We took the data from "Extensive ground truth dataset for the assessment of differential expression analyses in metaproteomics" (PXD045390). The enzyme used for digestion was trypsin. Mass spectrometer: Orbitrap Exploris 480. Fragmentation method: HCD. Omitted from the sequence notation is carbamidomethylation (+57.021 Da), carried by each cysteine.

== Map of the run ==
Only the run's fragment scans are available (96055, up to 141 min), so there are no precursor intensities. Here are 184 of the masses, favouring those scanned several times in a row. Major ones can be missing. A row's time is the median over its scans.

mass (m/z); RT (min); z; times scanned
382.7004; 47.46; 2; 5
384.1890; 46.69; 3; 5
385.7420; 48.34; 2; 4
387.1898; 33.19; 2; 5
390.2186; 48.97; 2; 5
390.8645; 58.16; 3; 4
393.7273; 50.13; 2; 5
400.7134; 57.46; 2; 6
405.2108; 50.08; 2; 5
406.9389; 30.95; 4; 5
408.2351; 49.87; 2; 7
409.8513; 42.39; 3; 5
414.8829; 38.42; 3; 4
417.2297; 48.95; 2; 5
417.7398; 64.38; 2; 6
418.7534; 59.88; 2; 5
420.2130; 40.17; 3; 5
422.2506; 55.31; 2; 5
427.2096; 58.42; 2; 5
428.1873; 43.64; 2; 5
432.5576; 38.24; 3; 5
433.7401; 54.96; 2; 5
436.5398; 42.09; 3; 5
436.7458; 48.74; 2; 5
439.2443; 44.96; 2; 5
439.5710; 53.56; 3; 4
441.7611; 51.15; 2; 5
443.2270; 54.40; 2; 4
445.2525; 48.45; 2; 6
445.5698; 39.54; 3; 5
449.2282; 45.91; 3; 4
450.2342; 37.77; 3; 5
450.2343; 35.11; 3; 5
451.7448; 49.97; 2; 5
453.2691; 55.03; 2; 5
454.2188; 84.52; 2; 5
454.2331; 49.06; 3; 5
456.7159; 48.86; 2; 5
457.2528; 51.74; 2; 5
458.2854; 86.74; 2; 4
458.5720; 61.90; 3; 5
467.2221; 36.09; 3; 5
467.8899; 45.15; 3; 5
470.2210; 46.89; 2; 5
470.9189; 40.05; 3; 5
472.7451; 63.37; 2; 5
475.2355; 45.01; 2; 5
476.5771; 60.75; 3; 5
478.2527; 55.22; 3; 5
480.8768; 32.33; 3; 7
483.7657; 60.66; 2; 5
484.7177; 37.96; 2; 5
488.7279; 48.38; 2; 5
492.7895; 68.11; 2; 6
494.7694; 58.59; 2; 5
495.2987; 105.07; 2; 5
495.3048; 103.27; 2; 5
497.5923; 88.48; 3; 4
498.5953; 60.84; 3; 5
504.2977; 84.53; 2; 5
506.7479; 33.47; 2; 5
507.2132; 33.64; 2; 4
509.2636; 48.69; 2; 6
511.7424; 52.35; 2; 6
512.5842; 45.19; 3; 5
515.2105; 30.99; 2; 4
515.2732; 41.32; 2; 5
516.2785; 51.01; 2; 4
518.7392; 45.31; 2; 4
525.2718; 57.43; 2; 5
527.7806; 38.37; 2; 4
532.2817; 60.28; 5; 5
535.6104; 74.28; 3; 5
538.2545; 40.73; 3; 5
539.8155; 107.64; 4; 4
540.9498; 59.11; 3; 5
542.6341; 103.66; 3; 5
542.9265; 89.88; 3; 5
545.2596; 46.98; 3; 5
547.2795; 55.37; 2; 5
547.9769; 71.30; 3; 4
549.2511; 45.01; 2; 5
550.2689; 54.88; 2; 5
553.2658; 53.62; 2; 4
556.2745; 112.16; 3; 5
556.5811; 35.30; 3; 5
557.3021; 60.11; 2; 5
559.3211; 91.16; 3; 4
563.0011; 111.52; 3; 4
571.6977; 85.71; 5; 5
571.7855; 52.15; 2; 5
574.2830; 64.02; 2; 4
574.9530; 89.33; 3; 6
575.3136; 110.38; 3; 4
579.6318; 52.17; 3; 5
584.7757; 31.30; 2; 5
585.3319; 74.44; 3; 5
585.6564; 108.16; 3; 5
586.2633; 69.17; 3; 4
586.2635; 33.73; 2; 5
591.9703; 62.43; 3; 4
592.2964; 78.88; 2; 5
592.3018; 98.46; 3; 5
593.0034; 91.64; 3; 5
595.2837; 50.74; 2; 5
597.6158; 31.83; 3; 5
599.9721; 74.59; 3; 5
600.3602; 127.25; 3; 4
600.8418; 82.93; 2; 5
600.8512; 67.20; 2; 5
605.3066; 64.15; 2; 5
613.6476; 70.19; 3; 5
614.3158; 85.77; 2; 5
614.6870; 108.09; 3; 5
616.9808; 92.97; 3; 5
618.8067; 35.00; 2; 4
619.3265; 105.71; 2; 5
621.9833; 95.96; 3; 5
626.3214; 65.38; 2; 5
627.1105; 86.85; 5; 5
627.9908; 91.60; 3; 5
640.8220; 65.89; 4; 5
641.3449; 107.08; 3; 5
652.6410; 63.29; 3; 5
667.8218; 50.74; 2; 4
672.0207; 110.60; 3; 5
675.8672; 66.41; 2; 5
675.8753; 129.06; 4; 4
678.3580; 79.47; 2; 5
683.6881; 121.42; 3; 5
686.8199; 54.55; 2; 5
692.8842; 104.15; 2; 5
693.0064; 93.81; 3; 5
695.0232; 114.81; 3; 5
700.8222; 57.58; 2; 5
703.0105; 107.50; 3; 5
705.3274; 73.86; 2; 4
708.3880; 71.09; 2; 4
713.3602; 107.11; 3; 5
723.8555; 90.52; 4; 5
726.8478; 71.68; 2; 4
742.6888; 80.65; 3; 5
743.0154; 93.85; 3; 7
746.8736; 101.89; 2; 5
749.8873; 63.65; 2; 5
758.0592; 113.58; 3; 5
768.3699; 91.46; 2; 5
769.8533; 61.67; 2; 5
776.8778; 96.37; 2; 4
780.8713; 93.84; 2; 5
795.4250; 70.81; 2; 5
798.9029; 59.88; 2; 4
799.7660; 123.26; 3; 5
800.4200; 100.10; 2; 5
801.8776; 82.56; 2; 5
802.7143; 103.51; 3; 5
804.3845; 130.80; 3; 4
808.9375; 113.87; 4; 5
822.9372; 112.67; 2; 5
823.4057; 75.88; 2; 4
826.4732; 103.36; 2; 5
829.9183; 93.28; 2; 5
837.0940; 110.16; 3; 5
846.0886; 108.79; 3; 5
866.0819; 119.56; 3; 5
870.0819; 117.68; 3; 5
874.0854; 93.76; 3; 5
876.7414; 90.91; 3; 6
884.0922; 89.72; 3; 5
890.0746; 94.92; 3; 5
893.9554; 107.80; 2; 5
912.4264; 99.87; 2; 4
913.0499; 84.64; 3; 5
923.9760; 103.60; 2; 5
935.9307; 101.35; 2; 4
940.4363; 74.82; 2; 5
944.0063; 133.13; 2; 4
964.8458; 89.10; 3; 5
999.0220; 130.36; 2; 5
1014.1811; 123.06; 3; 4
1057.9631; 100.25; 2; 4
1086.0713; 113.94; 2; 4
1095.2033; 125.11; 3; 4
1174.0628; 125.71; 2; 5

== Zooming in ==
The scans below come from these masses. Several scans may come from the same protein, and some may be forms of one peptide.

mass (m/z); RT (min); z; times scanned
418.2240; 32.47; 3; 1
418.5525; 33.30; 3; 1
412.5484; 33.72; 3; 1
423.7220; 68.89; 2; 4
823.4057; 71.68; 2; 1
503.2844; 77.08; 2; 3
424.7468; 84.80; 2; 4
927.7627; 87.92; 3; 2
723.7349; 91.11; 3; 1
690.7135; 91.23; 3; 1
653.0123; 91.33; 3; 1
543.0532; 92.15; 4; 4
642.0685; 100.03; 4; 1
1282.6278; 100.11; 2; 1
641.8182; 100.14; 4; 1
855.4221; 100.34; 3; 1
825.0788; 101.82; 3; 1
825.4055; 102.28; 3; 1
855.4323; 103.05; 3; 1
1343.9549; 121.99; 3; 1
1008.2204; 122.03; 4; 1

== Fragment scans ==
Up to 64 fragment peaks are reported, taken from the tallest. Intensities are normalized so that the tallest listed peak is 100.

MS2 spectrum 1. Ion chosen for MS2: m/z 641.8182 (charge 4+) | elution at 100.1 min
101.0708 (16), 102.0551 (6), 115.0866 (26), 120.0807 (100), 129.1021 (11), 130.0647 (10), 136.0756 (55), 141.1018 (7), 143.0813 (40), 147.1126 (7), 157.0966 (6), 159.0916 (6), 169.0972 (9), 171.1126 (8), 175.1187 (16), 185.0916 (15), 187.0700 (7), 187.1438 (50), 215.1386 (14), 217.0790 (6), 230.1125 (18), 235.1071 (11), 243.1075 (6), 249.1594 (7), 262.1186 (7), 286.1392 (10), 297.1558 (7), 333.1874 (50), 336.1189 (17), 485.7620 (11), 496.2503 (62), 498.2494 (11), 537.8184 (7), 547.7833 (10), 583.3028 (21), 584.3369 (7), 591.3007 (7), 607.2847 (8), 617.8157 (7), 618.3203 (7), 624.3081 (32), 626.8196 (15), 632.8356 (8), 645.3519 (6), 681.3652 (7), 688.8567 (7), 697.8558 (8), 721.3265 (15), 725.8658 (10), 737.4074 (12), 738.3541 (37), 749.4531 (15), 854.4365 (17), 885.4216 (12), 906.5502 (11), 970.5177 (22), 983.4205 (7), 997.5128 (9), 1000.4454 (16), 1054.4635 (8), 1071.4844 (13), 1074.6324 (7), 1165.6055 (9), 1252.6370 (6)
Likeliest peptide: AASPAGAYLIGHDVAVADFNQYGTR
Probability correct: 0.90
Source protein: Aconitate hydratase (acnA, Q1MAL8, Rhizobium johnstonii)
Annotated peaks:
101.0708: imm. Q
115.0866: a2
120.0807: imm. F
136.0756: imm. Y
141.1018: internal PA-CO
143.0813: b2
157.0966: internal SP-CO
169.0972: internal PA
171.1126: internal IG
175.1187: y1
185.0916: internal SP
187.0700: internal AD
230.1125: b3
235.1071: internal AY
243.1075: internal NQ
262.1186: internal FN
286.1392: internal DVA
297.1558: internal PAGA
333.1874: y3
496.2503: y4
607.2847: y5-NH3
624.3081: y5
688.8567: b15-H2O^2
697.8558: b15^2
721.3265: y6-NH3
738.3541: y6
885.4216: y7
983.4205: y8-NH3
1000.4454: y8
1054.4635: y9-NH3
1071.4844: y9

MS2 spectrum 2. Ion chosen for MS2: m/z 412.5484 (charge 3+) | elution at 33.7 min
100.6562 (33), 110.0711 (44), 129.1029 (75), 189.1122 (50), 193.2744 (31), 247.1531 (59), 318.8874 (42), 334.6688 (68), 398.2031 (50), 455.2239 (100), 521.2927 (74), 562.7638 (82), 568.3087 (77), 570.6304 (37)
Likeliest peptide: IRNHM[Oxidation]LGPN[Ammonia-loss]GK
Probability correct: 0.40
Other possibilities: other (confidence 0.60)
Source protein: Aconitate hydratase (acnA, Q1MAL8, Rhizobium johnstonii), if the peptide is right
Annotated peaks:
110.0711: imm. H
129.1029: y1-H2O
334.6688: b5^2
398.2031: y4
455.2239: y5
521.2927: b4
568.3087: y6

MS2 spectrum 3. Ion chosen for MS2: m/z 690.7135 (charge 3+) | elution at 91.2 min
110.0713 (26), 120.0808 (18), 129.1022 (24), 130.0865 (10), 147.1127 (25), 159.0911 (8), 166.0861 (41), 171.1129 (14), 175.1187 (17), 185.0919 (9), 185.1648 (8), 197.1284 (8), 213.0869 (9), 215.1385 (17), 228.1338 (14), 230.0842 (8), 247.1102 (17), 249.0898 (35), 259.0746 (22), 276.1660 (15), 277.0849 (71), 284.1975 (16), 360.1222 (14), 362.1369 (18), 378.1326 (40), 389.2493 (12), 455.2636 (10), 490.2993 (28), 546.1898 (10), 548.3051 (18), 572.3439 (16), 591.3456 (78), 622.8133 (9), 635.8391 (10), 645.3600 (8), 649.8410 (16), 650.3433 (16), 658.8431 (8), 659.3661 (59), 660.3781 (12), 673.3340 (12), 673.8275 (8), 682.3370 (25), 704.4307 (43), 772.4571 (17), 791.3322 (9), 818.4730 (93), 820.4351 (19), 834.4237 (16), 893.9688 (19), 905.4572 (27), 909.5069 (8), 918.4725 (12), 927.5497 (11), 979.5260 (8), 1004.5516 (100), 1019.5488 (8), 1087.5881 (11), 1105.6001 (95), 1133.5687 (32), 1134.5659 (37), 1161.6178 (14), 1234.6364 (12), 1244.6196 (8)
Likeliest peptide: LGLFGDKITTDHISPAGSIK
Probability correct: 0.90
Source protein: Aconitate hydratase (acnA, Q1MAL8, Rhizobium johnstonii)
Annotated peaks:
110.0713: imm. H
120.0808: imm. F
129.1022: y1-H2O
130.0865: y1-NH3
147.1127: y1
171.1129: b2
284.1975: b3
455.2636: y9^2
572.3439: y6
649.8410: b12^2
650.3433: b12^2 iso1
659.3661: y7
772.4571: y8
820.4351: y16^2
893.9688: y17^2
909.5069: y9
1161.6178: b11

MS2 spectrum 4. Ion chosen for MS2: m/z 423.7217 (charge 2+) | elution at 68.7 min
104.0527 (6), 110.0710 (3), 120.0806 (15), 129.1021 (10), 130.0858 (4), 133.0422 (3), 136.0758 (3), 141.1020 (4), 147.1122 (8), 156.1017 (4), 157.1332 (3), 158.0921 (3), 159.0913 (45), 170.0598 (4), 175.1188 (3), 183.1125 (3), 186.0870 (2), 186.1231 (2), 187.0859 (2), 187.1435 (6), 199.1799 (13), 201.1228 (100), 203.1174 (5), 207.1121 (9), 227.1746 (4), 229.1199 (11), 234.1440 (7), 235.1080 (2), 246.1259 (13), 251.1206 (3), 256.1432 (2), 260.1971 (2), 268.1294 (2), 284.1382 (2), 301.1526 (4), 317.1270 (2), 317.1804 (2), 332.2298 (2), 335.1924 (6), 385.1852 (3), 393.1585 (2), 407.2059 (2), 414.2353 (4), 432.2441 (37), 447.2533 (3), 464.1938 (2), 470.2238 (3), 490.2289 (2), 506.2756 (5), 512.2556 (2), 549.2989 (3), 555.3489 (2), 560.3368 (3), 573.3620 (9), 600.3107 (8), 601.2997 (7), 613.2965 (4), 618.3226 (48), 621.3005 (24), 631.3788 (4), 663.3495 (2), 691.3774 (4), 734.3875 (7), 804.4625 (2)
Likeliest peptide: DIWPTSK
Probability correct: 0.99
Source protein: Aconitate hydratase (acnA, Q1MAL8, Rhizobium johnstonii)
Annotated peaks:
129.1021: y1-H2O
130.0858: y1-NH3
147.1122: y1
159.0913: imm. W
201.1228: a2
229.1199: b2
234.1440: y2
256.1432: internal WP-CO
284.1382: internal WP
301.1526: y5-NH3^2
317.1804: y3-H2O
335.1924: y3
385.1852: internal WPT
414.2353: y4-H2O
432.2441: y4
600.3107: y5-H2O
601.2997: y5-NH3
613.2965: b5
618.3226: y5
Apparently also in the isolation window: FMNAIMLDGKK/3 at m/z 423.22, with y3 332.2298, b3 393.1585, y4 447.2533, b4 464.1938, y5 560.3368, y6 691.3774, y7 804.4625

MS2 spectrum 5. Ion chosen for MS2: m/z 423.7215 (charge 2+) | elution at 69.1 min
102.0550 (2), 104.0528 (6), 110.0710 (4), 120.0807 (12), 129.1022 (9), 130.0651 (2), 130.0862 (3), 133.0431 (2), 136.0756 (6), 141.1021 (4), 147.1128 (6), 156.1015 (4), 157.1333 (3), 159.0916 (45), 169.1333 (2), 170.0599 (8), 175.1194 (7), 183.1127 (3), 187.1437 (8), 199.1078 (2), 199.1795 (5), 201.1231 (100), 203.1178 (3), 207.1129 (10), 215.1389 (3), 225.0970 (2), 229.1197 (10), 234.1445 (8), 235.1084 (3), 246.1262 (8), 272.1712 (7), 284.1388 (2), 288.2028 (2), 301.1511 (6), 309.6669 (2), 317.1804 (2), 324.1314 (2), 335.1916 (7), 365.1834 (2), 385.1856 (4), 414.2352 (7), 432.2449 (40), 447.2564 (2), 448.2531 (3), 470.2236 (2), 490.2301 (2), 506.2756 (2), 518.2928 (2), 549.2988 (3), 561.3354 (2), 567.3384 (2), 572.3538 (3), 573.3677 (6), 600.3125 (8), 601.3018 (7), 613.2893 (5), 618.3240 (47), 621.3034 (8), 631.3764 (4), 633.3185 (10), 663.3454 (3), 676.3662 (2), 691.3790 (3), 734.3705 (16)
The same precursor as scan 4 and at about the same time. Shared peaks include that scan's b2, y1, y2, y3, y4 and y5.
Likeliest peptide: DIWPTSK
Probability correct: 0.99
Source protein: Aconitate hydratase (acnA, Q1MAL8, Rhizobium johnstonii)
Annotated peaks:
129.1022: y1-H2O
130.0862: y1-NH3
147.1128: y1
159.0916: imm. W
199.1078: internal PT
201.1231: a2
229.1197: b2
234.1445: y2
284.1388: internal WP
301.1511: y5-NH3^2
309.6669: y5^2
317.1804: y3-H2O
335.1916: y3
385.1856: internal WPT
414.2352: y4-H2O
432.2449: y4
600.3125: y5-H2O
601.3018: y5-NH3
618.3240: y5

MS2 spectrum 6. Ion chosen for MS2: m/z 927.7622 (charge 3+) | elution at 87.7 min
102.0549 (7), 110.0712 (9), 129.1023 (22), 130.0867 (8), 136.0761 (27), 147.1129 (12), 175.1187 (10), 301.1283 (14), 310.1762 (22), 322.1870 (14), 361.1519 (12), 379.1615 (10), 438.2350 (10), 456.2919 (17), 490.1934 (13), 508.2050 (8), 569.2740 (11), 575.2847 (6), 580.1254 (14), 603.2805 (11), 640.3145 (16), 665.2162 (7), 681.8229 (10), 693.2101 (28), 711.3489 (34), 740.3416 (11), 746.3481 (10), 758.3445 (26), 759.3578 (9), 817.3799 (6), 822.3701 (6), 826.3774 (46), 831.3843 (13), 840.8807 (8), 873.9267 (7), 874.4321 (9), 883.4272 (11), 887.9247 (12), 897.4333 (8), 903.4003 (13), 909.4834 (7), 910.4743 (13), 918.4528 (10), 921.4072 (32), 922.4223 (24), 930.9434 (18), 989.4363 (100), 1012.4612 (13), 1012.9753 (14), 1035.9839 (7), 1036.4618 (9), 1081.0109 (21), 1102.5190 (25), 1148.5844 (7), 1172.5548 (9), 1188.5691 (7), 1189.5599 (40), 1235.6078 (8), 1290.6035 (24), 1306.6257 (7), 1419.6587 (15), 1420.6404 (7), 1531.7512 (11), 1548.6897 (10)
Likeliest peptide: EGGYTIHYPSKEETSIYDAAMQYK
Probability correct: 0.99
Source protein: Aconitate hydratase (acnA, Q1MAL8, Rhizobium johnstonii)
Annotated peaks:
102.0549: a1
110.0712: imm. H
129.1023: y1-H2O
130.0867: y1-NH3
136.0761: imm. Y
147.1129: y1
301.1283: internal HY
310.1762: y2
379.1615: internal GGYT
438.2350: y3
490.1934: b5-H2O
508.2050: b5
569.2740: y4
603.2805: b6-H2O
640.3145: y5
681.8229: b12^2
711.3489: y6
740.3416: b7-H2O
746.3481: b13^2
758.3445: b7
826.3774: y7
831.3843: b15-H2O^2
887.9247: b16-H2O^2
903.4003: b8-H2O
921.4072: b8
922.4223: y16-NH3^2
930.9434: y16^2
989.4363: y8
1012.4612: y17^2
1035.9839: b18^2
1081.0109: y18^2
1102.5190: y9
1189.5599: y10
1290.6035: y11
1419.6587: y12
1548.6897: y13

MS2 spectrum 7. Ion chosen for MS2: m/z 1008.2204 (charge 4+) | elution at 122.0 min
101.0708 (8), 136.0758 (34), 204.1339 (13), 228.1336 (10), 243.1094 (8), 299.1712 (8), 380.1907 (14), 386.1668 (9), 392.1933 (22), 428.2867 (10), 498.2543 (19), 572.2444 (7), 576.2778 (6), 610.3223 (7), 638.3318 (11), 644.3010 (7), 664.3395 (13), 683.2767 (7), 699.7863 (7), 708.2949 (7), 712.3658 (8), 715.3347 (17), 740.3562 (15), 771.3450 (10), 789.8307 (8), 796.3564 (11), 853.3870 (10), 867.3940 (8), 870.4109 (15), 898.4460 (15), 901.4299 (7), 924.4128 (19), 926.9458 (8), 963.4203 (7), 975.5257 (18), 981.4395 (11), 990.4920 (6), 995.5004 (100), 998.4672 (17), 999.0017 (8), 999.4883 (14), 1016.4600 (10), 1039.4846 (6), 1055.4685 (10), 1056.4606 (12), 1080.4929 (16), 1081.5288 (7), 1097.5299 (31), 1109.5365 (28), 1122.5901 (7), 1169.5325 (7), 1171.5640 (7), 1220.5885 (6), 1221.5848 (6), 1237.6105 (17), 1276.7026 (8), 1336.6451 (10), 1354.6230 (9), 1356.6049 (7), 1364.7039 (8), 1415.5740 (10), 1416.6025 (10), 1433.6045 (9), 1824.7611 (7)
Likeliest peptide: GDVNWQAVQVPPGQTYAWDDNSTYVQNPPYFVGMGK at M+1
Probability correct: 0.70
Other possibilities: GDVNWQAVQVPPGQTYAWDDDSTYVQNPPYFVGMGK (confidence 0.20)
Annotated peaks, assuming the first:
101.0708: imm. Q
136.0758: imm. Y
204.1339: y2
228.1336: internal VQ
243.1094: internal QN
299.1712: internal QAV
380.1907: internal PPGQ
386.1668: b4
392.1933: y4
498.2543: y9^2
572.2444: b5
638.3318: y6
644.3010: internal PPGQTY
683.2767: b6-NH3
771.3450: b7
853.3870: b8-NH3
870.4109: b8
898.4460: y8
901.4299: y16^2
981.4395: b9-NH3
995.5004: y9
998.4672: b9
1016.4600: y18^2
1097.5299: b10
1109.5365: y10
1237.6105: y11

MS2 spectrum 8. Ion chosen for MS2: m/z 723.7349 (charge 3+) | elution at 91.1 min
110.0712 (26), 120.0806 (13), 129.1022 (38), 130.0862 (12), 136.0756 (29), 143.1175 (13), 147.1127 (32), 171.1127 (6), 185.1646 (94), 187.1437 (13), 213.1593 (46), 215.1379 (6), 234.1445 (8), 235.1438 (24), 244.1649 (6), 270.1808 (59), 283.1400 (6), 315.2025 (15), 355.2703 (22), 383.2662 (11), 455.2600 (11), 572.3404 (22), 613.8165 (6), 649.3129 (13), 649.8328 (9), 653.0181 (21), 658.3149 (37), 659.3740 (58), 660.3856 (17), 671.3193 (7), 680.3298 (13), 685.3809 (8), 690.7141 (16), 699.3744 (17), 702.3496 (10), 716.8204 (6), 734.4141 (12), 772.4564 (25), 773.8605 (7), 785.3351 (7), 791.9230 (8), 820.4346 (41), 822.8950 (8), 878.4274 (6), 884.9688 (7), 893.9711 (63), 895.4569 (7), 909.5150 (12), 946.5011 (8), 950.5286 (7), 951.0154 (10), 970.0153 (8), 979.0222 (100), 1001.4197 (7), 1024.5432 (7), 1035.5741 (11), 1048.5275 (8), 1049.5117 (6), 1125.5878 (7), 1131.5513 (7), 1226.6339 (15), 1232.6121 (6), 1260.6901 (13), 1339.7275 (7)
Against scan 3, the neutral mass is about 99.06 Da heavier. The peaks in common include that scan's y1, y6, y7, y8, y9, y9^2, y16^2 and y17^2. Shifted by that mass, divided by the ion's charge: that scan's b2 to 270.1808 (b3 here), b3 to 383.2662 (b4 here), b11 to 1260.6901 (b12 here), b12^2 to 699.3744 (b13^2 here).
Likeliest peptide: VLGLFGDKITTDHISPAGSIK
Probability correct: 0.99
Source protein: Aconitate hydratase (acnA, Q1MAL8, Rhizobium johnstonii)
Annotated peaks:
110.0712: imm. H
120.0806: imm. F
129.1022: y1-H2O
130.0862: y1-NH3
143.1175: internal LG-CO
147.1127: y1
171.1127: internal LG
185.1646: a2
187.1437: internal IT-CO
213.1593: b2
215.1379: internal IT
270.1808: b3
355.2703: a4
383.2662: b4
455.2600: y9^2
572.3404: y6
613.8165: y12^2
653.0181: y19^3
659.3740: y7
690.7141: y20^3
699.3744: b13^2
734.4141: y14^2
772.4564: y8
791.9230: y15^2
820.4346: y16^2
884.9688: y17-H2O^2
893.9711: y17^2
909.5150: y9
946.5011: b19-H2O^2
970.0153: y19-H2O^2
979.0222: y19^2
1024.5432: y10
1035.5741: y20^2
1125.5878: y11
1226.6339: y12
1260.6901: b12
1339.7275: y13

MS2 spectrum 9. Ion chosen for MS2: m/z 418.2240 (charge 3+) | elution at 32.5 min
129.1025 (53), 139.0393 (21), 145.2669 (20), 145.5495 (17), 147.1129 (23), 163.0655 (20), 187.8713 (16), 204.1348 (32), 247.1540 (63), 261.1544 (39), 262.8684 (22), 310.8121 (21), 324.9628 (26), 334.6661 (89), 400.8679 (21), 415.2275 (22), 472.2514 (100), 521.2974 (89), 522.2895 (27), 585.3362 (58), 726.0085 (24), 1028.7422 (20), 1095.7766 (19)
Likeliest peptide: IRNHM[Oxidation]LGPNGK
Probability correct: 0.99
Source protein: Aconitate hydratase (acnA, Q1MAL8, Rhizobium johnstonii)
Annotated peaks:
129.1025: y1-H2O
147.1129: y1
204.1348: y2
261.1544: b4^2
334.6661: b5^2
415.2275: y4
472.2514: y5
521.2974: b4
585.3362: y6

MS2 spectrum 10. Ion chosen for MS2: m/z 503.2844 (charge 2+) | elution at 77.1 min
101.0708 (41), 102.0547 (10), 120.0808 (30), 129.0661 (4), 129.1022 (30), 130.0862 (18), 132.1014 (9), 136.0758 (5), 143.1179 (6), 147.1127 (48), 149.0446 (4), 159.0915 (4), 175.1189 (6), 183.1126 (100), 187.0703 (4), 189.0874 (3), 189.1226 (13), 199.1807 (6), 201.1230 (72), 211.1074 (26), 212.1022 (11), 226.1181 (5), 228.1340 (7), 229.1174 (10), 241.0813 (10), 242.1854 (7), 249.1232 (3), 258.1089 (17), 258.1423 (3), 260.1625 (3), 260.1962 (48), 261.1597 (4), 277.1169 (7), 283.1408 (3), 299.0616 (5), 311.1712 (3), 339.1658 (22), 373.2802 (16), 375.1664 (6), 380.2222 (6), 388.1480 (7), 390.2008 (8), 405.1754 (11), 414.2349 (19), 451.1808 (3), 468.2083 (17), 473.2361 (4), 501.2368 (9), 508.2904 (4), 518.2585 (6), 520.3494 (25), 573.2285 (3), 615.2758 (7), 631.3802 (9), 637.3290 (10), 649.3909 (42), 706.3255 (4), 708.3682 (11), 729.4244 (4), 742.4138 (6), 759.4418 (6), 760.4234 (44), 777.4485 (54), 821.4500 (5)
Likeliest peptide: EVQEFILK
Probability correct: 0.99
Source protein: Aconitate hydratase (acnA, Q1MAL8, Rhizobium johnstonii)
Annotated peaks:
101.0708: imm. Q
102.0547: a1
120.0808: imm. F
129.1022: y1-H2O
130.0862: y1-NH3
147.1127: y1
201.1230: a2
211.1074: b2-H2O
228.1340: internal VQ
229.1174: b2
242.1854: y2-H2O
249.1232: internal EF-CO
258.1089: internal QE
260.1962: y2
261.1597: internal FI
277.1169: internal EF
339.1658: b3-H2O
373.2802: y3
380.2222: y6-H2O^2
390.2008: internal EFI
405.1754: internal QEF
468.2083: b4-H2O
518.2585: internal QEFI
520.3494: y4
615.2758: b5-H2O
631.3802: y5-H2O
649.3909: y5
759.4418: y6-H2O
760.4234: y6-NH3
777.4485: y6
Apparently also in the isolation window: ADLAESVFR/2 at m/z 504.26, with y1 175.1189, b2 187.0703, y4 508.2904, y5 637.3290, y6 708.3682, y7 821.4500

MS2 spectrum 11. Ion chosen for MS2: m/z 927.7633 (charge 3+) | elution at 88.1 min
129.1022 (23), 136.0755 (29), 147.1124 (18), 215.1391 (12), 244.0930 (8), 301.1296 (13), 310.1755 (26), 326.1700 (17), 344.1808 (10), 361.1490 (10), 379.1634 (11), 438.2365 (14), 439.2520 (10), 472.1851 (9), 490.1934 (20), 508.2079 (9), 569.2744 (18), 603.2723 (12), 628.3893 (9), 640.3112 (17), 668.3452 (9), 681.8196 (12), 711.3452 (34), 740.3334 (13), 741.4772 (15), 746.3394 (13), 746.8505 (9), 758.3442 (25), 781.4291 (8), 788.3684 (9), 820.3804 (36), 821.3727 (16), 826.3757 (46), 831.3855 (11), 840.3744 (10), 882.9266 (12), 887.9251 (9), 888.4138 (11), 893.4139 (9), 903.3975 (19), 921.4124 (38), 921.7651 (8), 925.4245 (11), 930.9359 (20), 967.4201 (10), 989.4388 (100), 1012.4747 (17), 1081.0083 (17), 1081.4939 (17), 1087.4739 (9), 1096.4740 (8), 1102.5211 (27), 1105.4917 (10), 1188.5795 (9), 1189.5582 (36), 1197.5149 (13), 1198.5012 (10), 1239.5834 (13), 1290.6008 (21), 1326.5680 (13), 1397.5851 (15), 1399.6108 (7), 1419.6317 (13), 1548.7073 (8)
Same precursor as scan 6 and at about the same time. The peaks in common include scan 6's y8, y9, y10, y11, y12, y16^2, y17^2 and y18^2.
Likeliest peptide: EGGYTIHYPSKEETSIYDAAMQYK
Probability correct: 0.99
Source protein: Aconitate hydratase (acnA, Q1MAL8, Rhizobium johnstonii)
Annotated peaks:
129.1022: y1-H2O
136.0755: imm. Y
147.1124: y1
215.1391: internal TI
244.0930: b3
301.1296: internal HY
310.1755: y2
379.1634: internal GGYT
438.2365: y3
490.1934: b5-H2O
508.2079: b5
569.2744: y4
603.2723: b6-H2O
640.3112: y5
681.8196: b12^2
711.3452: y6
740.3334: b7-H2O
746.3394: b13^2
758.3442: b7
826.3757: y7
840.3744: b15^2
887.9251: b16-H2O^2
888.4138: b16-NH3^2
893.4139: a8
903.3975: b8-H2O
921.4124: b8
921.7651: precursor-H2O^3
930.9359: y16^2
989.4388: y8
1012.4747: y17^2
1081.0083: y18^2
1087.4739: b10-H2O
1102.5211: y9
1105.4917: b10
1189.5582: y10
1290.6008: y11
1419.6317: y12

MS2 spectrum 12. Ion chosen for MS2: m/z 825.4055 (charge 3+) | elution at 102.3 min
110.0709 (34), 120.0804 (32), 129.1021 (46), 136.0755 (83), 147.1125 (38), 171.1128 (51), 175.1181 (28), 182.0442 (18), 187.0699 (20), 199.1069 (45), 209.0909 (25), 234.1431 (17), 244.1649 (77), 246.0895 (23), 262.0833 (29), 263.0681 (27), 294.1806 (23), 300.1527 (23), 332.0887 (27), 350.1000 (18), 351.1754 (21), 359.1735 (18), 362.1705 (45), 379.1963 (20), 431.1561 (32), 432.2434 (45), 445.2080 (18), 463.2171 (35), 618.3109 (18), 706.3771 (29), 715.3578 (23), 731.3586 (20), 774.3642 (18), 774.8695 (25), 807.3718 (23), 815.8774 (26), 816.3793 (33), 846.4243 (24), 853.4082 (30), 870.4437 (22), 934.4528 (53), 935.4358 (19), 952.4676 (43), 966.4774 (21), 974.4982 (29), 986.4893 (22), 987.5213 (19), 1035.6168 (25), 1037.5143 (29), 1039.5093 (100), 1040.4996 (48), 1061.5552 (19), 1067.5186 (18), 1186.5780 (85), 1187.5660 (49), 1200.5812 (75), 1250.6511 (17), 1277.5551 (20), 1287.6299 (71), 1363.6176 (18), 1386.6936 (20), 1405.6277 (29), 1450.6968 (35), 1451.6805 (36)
Against scan 4, the neutral mass is about 1627.77 Da heavier. The peaks in common include scan 4's y1, y2 and y4.
Likeliest peptide: EPIGEDESGNPVYLKDIWPTSK
Probability correct: 0.60
Other possibilities: other (confidence 0.40)
Source protein: Aconitate hydratase (acnA, Q1MAL8, Rhizobium johnstonii) (or a close relative), if the peptide is right
Annotated peaks:
129.1021: y1-H2O
136.0755: imm. Y
147.1125: y1
199.1069: a2
209.0909: b2-H2O
234.1431: y2
379.1963: b4-H2O
432.2434: y4
846.4243: y7
966.4774: y17-NH3^2
1039.5093: y18^2

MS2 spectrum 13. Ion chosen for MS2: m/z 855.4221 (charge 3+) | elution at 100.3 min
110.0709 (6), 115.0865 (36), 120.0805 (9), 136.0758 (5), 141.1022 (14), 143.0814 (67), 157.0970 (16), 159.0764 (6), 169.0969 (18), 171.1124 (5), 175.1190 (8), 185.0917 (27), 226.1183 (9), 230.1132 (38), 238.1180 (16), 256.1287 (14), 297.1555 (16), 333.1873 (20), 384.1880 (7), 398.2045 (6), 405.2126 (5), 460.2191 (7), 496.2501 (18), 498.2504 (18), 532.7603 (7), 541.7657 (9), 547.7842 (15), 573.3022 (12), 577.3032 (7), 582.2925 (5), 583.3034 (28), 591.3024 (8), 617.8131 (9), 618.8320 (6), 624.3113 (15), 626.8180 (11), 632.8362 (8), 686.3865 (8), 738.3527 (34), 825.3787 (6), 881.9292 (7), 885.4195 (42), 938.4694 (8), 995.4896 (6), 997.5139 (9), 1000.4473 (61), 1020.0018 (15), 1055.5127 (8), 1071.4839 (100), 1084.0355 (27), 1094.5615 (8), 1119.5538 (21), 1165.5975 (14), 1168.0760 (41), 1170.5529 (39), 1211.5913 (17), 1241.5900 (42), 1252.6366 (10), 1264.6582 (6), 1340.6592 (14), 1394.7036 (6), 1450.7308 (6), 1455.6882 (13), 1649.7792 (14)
The same neutral mass as scan 1, at another charge and at about the same time. The peaks in common include scan 1's y1, y3, y4, y5, y6, y7, y8 and y9.
Likeliest peptide: AASPAGAYLIGHDVAVADFNQYGTR
Probability correct: 0.99
Source protein: Aconitate hydratase (acnA, Q1MAL8, Rhizobium johnstonii)
Annotated peaks:
110.0709: imm. H
115.0865: a2
120.0805: imm. F
136.0758: imm. Y
141.1022: internal PA-CO
143.0814: b2
157.0970: internal SP-CO
159.0764: internal AS
169.0969: internal PA
171.1124: internal IG
175.1190: y1
185.0917: internal SP
226.1183: internal PAG
230.1132: b3
238.1180: internal ASP-H2O
256.1287: internal ASP
297.1555: internal PAGA
333.1873: y3
398.2045: b5
405.2126: internal GAYL
460.2191: internal PAGAY
496.2501: y4
573.3022: internal PAGAYL
624.3113: y5
738.3527: y6
825.3787: y15^2
881.9292: y16^2
885.4195: y7
938.4694: y17^2
1000.4473: y8
1020.0018: y18^2
1055.5127: y19^2
1071.4839: y9
1084.0355: y20^2
1119.5538: y21^2
1168.0760: y22^2
1170.5529: y10
1211.5913: y23^2
1241.5900: y11
1340.6592: y12
1394.7036: b15
1455.6882: y13
1649.7792: y15

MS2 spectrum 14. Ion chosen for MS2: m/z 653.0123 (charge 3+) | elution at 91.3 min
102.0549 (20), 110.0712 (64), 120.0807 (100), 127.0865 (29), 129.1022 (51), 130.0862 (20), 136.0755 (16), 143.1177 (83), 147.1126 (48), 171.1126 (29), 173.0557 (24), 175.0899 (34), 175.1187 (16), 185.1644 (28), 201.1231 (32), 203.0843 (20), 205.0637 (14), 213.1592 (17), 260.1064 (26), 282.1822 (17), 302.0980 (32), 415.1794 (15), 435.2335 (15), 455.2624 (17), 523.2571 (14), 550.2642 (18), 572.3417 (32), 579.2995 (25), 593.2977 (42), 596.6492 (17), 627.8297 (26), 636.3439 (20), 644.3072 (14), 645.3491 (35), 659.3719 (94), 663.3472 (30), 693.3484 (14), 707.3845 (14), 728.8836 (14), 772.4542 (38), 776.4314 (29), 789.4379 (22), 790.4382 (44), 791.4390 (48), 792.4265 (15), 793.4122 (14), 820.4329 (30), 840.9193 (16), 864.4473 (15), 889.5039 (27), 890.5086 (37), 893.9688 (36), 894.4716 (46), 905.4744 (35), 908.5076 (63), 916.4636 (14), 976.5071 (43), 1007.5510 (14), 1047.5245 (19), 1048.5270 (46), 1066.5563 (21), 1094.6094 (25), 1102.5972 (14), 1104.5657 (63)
Against scan 3, this peptide measures about 113.10 Da lighter. Shared peaks include scan 3's y1, y6, y7, y8, y9^2, y16^2 and y17^2. Moved by the same mass, divided by the ion's charge: that scan's b11 to 1048.5270 (b10 here), b12^2 to 593.2977 (b11^2 here).
Likeliest peptide: GLFGDKITTDHISPAGSIK
Probability correct: 0.90
Source protein: Aconitate hydratase (acnA, Q1MAL8, Rhizobium johnstonii)
Annotated peaks:
110.0712: imm. H
120.0807: imm. F
129.1022: y1-H2O
130.0862: y1-NH3
143.1177: a2
147.1126: y1
171.1126: b2
435.2335: internal HISP
455.2624: y9^2
572.3417: y6
593.2977: b11^2
659.3719: y7
772.4542: y8
820.4329: y16^2
840.9193: b17-NH3^2
893.9688: y17^2
894.4716: y17^2 iso1
1048.5270: b10

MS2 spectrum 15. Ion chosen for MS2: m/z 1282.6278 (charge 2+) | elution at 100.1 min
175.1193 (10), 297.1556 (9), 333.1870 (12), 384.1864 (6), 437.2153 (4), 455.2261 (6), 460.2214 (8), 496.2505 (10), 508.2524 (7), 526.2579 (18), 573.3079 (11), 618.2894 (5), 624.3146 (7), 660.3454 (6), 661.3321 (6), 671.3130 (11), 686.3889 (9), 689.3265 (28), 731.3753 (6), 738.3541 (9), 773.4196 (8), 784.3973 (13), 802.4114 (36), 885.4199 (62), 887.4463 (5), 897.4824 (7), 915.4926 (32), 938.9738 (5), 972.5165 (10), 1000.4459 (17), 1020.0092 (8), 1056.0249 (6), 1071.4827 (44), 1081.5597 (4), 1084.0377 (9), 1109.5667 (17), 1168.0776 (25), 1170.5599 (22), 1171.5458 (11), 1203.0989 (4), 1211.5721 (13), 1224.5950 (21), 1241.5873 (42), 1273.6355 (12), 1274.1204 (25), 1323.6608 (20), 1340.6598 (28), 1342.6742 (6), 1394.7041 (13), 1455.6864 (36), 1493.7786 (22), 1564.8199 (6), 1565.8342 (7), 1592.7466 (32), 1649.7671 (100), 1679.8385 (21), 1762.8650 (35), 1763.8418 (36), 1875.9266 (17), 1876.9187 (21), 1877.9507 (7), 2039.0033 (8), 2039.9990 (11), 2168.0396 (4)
Same neutral mass as scan 1, at another charge and at about the same time. Shared peaks include that scan's y1, y3, y4, y5, y6, y7, y8 and y9.
Likeliest peptide: AASPAGAYLIGHDVAVADFNQYGTR
Probability correct: 0.99
Source protein: Aconitate hydratase (acnA, Q1MAL8, Rhizobium johnstonii)
Annotated peaks:
175.1193: y1
297.1556: internal PAGA
333.1870: y3
437.2153: b6-H2O
455.2261: b6
460.2214: internal PAGAY
496.2505: y4
508.2524: b7-H2O
526.2579: b7
624.3146: y5
661.3321: a8
671.3130: b8-H2O
689.3265: b8
738.3541: y6
784.3973: b9-H2O
802.4114: b9
885.4199: y7
897.4824: b10-H2O
915.4926: b10
972.5165: b11
1000.4459: y8
1020.0092: y18^2
1071.4827: y9
1084.0377: y20^2
1109.5667: b12
1168.0776: y22^2
1170.5599: y10
1224.5950: b13
1241.5873: y11
1273.6355: precursor-H2O^2
1274.1204: precursor-NH3^2
1323.6608: b14
1340.6598: y12
1394.7041: b15
1455.6864: y13
1493.7786: b16
1564.8199: b17
1565.8342: b17 iso1
1592.7466: y14
1649.7671: y15
1679.8385: b18
1762.8650: y16
1875.9266: y17
1876.9187: y17 iso1
2039.0033: y18
2039.9990: y18 iso1

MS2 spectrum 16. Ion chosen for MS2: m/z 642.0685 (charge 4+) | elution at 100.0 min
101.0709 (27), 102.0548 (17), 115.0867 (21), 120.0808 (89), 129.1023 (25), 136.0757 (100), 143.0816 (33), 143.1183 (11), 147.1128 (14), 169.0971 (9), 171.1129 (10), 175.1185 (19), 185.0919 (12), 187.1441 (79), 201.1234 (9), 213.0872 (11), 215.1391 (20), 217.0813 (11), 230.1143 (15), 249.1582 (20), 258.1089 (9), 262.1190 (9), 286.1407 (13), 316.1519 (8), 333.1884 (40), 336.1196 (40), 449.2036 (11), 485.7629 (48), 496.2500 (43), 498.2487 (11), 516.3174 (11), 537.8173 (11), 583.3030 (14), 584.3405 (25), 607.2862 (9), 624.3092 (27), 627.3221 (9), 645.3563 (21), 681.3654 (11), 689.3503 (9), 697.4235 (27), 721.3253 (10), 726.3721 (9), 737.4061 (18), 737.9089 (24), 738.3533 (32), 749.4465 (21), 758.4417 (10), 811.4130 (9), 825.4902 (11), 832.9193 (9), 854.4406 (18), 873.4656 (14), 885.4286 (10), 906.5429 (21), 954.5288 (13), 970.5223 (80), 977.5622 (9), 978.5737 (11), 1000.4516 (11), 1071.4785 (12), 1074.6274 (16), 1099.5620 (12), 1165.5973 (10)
Likeliest peptide: AASPAGAYLIGHDVAVADFNQYGTR at M+1
Probability correct: 0.90
Source protein: Aconitate hydratase (acnA, Q1MAL8, Rhizobium johnstonii)
Annotated peaks:
101.0709: imm. Q
115.0867: a2
120.0808: imm. F
136.0757: imm. Y
143.0816: b2
175.1185: y1
230.1143: b3
286.1407: internal DVA
333.1884: y3
496.2500: y4
607.2862: y5-NH3
624.3092: y5
721.3253: y6-NH3
738.3533: y6
885.4286: y7
1000.4516: y8
1071.4785: y9

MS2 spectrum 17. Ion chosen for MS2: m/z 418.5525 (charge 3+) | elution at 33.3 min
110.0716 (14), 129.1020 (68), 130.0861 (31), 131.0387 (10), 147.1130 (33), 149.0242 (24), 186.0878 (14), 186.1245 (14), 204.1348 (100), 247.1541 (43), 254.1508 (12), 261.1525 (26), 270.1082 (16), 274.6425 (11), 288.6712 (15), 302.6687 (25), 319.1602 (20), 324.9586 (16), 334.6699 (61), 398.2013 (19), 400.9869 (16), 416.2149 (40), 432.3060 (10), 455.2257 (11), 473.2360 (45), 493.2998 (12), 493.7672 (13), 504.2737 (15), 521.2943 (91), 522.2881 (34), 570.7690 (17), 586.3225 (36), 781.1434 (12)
Compared with scan 9, this peptide measures about 0.99 Da heavier. Shared peaks include scan 9's b4, b4^2, b5^2, y1 and y2. Shifted by that mass: that scan's y4 to 416.2149, y5 to 473.2360, y6 to 586.3225.
Likeliest peptide: IRNHM[Oxidation]LGPN[Deamidated]GK
Probability correct: 0.99
Source protein: Aconitate hydratase (acnA, Q1MAL8, Rhizobium johnstonii)
Annotated peaks:
110.0716: imm. H
129.1020: y1-H2O
130.0861: y1-NH3
147.1130: y1
186.1245: y2-H2O
204.1348: y2
261.1525: b4^2
270.1082: internal GPN[Deamidated]
319.1602: y3
334.6699: b5^2
398.2013: y4-H2O
416.2149: y4
473.2360: y5
493.2998: a4
504.2737: b4-NH3
521.2943: b4
586.3225: y6

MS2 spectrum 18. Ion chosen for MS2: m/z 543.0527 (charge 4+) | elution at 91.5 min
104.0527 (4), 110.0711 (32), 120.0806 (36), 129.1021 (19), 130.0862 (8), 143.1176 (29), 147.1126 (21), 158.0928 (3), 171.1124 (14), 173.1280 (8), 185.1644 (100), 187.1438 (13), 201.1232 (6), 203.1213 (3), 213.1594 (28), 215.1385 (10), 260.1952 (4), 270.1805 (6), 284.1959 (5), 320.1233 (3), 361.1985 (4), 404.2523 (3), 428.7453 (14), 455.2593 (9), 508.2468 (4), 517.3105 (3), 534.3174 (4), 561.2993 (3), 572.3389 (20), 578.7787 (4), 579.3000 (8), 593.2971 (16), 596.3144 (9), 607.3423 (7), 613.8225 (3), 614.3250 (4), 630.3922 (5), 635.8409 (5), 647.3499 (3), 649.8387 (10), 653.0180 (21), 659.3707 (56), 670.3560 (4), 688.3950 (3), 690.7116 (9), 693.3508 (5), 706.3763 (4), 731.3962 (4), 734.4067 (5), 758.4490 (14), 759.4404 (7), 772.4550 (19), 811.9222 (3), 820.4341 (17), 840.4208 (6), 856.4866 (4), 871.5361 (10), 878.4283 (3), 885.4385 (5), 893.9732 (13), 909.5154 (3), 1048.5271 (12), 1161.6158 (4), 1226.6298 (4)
Same neutral mass as scan 8, in a different charge state and at about the same time. Shared peaks include scan 8's y9^2, y12, y12^2, y14^2, y16^2, y17^2, y19^3 and y20^3.
Likeliest peptide: VLGLFGDKITTDHISPAGSIK
Probability correct: 0.99
Source protein: Aconitate hydratase (acnA, Q1MAL8, Rhizobium johnstonii)
Annotated peaks:
110.0711: imm. H
120.0806: imm. F
129.1021: y1-H2O
130.0862: y1-NH3
143.1176: internal LG-CO
147.1126: y1
171.1124: internal LG
173.1280: internal IS-CO
185.1644: a2
187.1438: internal IT-CO
201.1232: internal IS
213.1594: b2
215.1385: internal IT
260.1952: y2
270.1805: b3
284.1959: internal LGL
320.1233: internal FGD
404.2523: y4
455.2593: y9^2
572.3389: y6
596.3144: y17^3
613.8225: y12^2
614.3250: y12^2 iso1
653.0180: y19^3
659.3707: y7
670.3560: y13^2
690.7116: y20^3
734.4067: y14^2
772.4550: y8
811.9222: y16-NH3^2
820.4341: y16^2
893.9732: y17^2
909.5154: y9
1226.6298: y12

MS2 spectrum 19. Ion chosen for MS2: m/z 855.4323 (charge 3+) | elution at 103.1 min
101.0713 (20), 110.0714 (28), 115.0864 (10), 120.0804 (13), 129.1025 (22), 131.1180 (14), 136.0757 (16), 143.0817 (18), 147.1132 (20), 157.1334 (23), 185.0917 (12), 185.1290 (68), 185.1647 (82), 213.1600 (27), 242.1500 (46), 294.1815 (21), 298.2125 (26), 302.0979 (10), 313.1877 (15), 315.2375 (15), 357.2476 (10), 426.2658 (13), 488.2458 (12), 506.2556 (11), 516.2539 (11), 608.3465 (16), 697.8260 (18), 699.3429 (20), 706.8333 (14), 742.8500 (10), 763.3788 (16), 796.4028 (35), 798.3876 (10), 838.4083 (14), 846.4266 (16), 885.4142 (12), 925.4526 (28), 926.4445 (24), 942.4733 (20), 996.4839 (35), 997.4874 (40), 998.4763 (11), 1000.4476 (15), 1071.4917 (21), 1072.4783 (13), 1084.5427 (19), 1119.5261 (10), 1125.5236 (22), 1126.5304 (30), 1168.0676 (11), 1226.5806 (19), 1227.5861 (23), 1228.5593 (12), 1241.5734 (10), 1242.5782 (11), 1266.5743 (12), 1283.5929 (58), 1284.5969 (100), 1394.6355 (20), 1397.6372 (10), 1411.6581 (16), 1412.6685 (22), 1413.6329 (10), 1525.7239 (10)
The same precursor as scan 13, but 3 min later. The peaks in common include scan 13's b2, y7, y8, y9, y11 and y22^2.
Likeliest peptide: AASPAGAYLIGHDVAVADFNQYGTR
Probability correct: 0.90
Source protein: Aconitate hydratase (acnA, Q1MAL8, Rhizobium johnstonii)
Annotated peaks:
101.0713: imm. Q
110.0714: imm. H
115.0864: a2
120.0804: imm. F
136.0757: imm. Y
143.0817: b2
885.4142: y7
1000.4476: y8
1071.4917: y9
1168.0676: y22^2
1241.5734: y11
1242.5782: y11 iso1
Apparently also in the isolation window: IALQGTEAEGMSNLFK/2 at m/z 854.94, with y1 147.1132, b2 185.1290, y2 294.1815, b3 298.2125, b4 426.2658, y7 796.4028, y9 996.4839, y10 1125.5236, y12 1283.5929

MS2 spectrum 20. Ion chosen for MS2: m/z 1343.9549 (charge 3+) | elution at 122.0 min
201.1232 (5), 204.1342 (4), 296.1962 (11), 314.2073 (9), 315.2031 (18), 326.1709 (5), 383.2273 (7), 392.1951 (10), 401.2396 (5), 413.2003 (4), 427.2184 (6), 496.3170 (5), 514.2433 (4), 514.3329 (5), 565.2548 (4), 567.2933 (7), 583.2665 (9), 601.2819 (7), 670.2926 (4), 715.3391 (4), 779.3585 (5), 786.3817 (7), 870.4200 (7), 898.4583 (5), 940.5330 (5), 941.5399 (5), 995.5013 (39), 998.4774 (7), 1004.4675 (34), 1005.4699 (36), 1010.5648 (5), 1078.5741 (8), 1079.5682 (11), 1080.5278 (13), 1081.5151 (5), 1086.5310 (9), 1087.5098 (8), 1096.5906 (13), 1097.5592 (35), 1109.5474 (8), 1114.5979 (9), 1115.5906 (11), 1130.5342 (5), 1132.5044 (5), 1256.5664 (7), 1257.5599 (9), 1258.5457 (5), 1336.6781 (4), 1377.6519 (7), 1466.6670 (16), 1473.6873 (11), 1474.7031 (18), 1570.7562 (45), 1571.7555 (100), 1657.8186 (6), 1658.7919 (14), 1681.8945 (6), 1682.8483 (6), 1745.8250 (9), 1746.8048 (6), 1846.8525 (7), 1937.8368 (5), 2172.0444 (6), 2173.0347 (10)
Likeliest peptide: GDVNWQAVQVPPGQTYAWDDDSTYVQNPPYFVGMGK
Probability correct: 0.55
Other possibilities: GDVNWQAVQVPPGQTYAWDDNSTYVQNPPYFVGMGK at M+1 (confidence 0.35)
Source protein: Aconitate hydratase (acnA, Q1MAL8, Rhizobium johnstonii) (or a close relative), if the peptide is right
Annotated peaks, assuming the first:
204.1342: y2
392.1951: y4
870.4200: b8
898.4583: y8
995.5013: y9
998.4774: b9
1080.5278: b10-NH3
1097.5592: b10
1109.5474: y10
1336.6781: y12
Apparently also in the isolation window: ISLLSPLDTSSPPPFQPQSFDDPAK/2 at m/z 1342.68, with b2 201.1232, b3 314.2073, y3 315.2031, y7 779.3585, b9 940.5330, y9 1004.4675, b11 1114.5979, y14 1570.7562

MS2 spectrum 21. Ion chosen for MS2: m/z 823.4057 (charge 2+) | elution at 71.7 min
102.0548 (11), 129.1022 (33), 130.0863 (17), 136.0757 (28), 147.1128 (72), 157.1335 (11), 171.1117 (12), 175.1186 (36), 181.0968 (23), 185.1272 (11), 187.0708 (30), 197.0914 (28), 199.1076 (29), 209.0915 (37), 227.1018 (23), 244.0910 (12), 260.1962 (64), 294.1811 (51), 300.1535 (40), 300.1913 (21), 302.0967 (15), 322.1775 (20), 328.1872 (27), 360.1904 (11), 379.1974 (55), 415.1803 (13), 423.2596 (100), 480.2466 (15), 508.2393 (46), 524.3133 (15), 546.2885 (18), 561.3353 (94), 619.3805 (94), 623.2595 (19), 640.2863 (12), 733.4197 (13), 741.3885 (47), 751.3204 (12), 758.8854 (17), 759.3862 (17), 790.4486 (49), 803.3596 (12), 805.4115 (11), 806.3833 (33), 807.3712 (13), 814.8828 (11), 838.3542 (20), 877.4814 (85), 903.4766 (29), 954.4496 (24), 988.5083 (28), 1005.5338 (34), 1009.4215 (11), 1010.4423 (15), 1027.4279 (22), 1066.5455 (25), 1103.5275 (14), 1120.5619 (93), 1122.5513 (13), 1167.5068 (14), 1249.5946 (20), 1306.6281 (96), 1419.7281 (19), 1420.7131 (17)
Likeliest peptide: EPIGEDQSGNPVYLK
Probability correct: 0.99
Source protein: Aconitate hydratase (acnA, Q1MAL8, Rhizobium johnstonii)
Annotated peaks:
102.0548: a1
129.1022: y1-H2O
130.0863: y1-NH3
136.0757: imm. Y
147.1128: y1
171.1117: internal IG
187.0708: internal GE
199.1076: a2
209.0915: b2-H2O
227.1018: b2
244.0910: internal DQ
260.1962: y2
300.1535: internal IGE
302.0967: internal GED
322.1775: b3-H2O
360.1904: internal PVY
379.1974: b4-H2O
415.1803: internal IGED
423.2596: y3
508.2393: b5-H2O
619.3805: y5
623.2595: b6-H2O
733.4197: y6
751.3204: b7-H2O
758.8854: y14^2
759.3862: y14^2 iso1
790.4486: y7
814.8828: precursor-NH3^2
838.3542: b8-H2O
877.4814: y8
988.5083: y9-NH3
1005.5338: y9
1009.4215: b10-H2O
1027.4279: b10
1103.5275: y10-NH3
1120.5619: y10
1249.5946: y11
1306.6281: y12

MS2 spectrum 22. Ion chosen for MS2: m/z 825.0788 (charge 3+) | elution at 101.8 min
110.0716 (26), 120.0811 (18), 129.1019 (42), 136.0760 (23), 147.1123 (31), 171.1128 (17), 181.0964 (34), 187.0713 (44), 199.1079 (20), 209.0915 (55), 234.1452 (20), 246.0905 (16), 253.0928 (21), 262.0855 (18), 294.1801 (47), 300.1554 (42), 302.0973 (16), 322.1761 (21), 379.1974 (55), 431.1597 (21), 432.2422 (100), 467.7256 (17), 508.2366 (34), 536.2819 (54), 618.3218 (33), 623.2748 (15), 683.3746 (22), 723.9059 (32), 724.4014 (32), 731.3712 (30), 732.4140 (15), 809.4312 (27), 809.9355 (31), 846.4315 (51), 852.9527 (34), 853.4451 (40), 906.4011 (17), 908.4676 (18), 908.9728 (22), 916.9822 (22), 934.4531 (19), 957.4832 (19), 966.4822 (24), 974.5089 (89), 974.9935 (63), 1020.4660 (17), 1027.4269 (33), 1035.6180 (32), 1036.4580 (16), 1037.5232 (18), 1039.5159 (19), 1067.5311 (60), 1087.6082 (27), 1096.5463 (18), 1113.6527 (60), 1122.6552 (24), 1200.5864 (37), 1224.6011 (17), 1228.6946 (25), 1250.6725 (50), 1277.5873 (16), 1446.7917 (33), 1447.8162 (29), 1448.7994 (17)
Relative to scan 21, this peptide measures about 827.42 Da heavier. The peaks in common include that scan's b10 and y1. Shifted by that mass: that scan's y2 to 1087.6082 (y9 here), y3 to 1250.6725 (y10 here), y5 to 1446.7917 (y12 here).
Likeliest peptide: EPIGEDQSGNPVYLKDIWPTSK
Probability correct: 0.99
Source protein: Aconitate hydratase (acnA, Q1MAL8, Rhizobium johnstonii)
Annotated peaks:
129.1019: y1-H2O
136.0760: imm. Y
147.1123: y1
171.1128: internal IG
187.0713: internal GE
199.1079: a2
209.0915: b2-H2O
234.1452: y2
300.1554: internal IGE
302.0973: internal GED
322.1761: b3-H2O
379.1974: b4-H2O
432.2422: y4
508.2366: b5-H2O
618.3218: y5
723.9059: y12^2
724.4014: y12^2 iso1
809.4312: y14^2
809.9355: y14^2 iso1
846.4315: y7
852.9527: y15^2
908.4676: y16-NH3^2
908.9728: y16-NH3^2 iso1
916.9822: y16^2
1027.4269: b10
1067.5311: y19^2
1087.6082: y9
1250.6725: y10
1446.7917: y12

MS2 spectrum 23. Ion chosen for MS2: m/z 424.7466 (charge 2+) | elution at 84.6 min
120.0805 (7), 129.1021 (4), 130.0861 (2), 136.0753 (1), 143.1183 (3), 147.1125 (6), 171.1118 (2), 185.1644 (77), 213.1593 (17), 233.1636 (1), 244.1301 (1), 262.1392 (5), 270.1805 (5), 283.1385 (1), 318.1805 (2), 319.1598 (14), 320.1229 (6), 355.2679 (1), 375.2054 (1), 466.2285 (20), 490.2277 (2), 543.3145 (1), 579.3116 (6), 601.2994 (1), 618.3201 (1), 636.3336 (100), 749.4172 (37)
Against scan 18, the neutral mass is about 1320.70 Da lighter. Recurring here: scan 18's b2, b3 and y1.
Likeliest peptide: VLGLFGDK
Probability correct: 0.99
Source protein: Aconitate hydratase (acnA, Q1MAL8, Rhizobium johnstonii)
Annotated peaks:
120.0805: imm. F
129.1021: y1-H2O
130.0861: y1-NH3
143.1183: internal LG-CO
147.1125: y1
171.1118: internal LG
185.1644: a2
213.1593: b2
244.1301: y2-H2O
262.1392: y2
270.1805: b3
318.1805: internal GLF
319.1598: y3
320.1229: internal FGD
466.2285: y4
579.3116: y5
618.3201: y6-H2O
636.3336: y6
749.4172: y7

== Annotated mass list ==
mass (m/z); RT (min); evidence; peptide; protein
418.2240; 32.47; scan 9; IRNHM[Oxidation]LGPNGK; acnA
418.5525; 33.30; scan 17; IRNHM[Oxidation]LGPN[Deamidated]GK; acnA
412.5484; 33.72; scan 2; IRNHM[Oxidation]LGPN[Ammonia-loss]GK (only a guess); acnA, if the peptide is right
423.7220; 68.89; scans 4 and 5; DIWPTSK; acnA
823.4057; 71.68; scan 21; EPIGEDQSGNPVYLK; acnA
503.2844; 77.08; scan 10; EVQEFILK; acnA
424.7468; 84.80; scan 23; VLGLFGDK; acnA
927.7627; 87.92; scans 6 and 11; EGGYTIHYPSKEETSIYDAAMQYK; acnA
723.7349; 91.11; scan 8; VLGLFGDKITTDHISPAGSIK; acnA
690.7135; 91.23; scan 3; LGLFGDKITTDHISPAGSIK; acnA
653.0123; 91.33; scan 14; GLFGDKITTDHISPAGSIK; acnA
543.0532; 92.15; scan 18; VLGLFGDKITTDHISPAGSIK; acnA
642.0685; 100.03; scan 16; AASPAGAYLIGHDVAVADFNQYGTR at M+1; acnA
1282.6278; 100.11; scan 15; AASPAGAYLIGHDVAVADFNQYGTR; acnA
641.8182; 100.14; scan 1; AASPAGAYLIGHDVAVADFNQYGTR; acnA
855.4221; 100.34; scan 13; AASPAGAYLIGHDVAVADFNQYGTR; acnA
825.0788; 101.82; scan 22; EPIGEDQSGNPVYLKDIWPTSK; acnA
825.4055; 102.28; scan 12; EPIGEDESGNPVYLKDIWPTSK (uncertain); acnA (or a close relative), if the peptide is right
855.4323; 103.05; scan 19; AASPAGAYLIGHDVAVADFNQYGTR; acnA
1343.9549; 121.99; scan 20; GDVNWQAVQVPPGQTYAWDDDSTYVQNPPYFVGMGK (uncertain); acnA (or a close relative), if the peptide is right
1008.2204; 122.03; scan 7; GDVNWQAVQVPPGQTYAWDDNSTYVQNPPYFVGMGK at M+1 (uncertain); -

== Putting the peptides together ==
- Scans 1, 3, 4, 5, 6, 8, 9, 10, 11, 13, 14, 15, 16, 17, 18, 19, 21, 22 and 23: 11 peptides of Aconitate hydratase (acnA, Q1MAL8, Rhizobium johnstonii). These scans cover residues 573-602, 667-712 and 729-763 of its 896 residues. Scans 2, 12 and 20 may belong here too.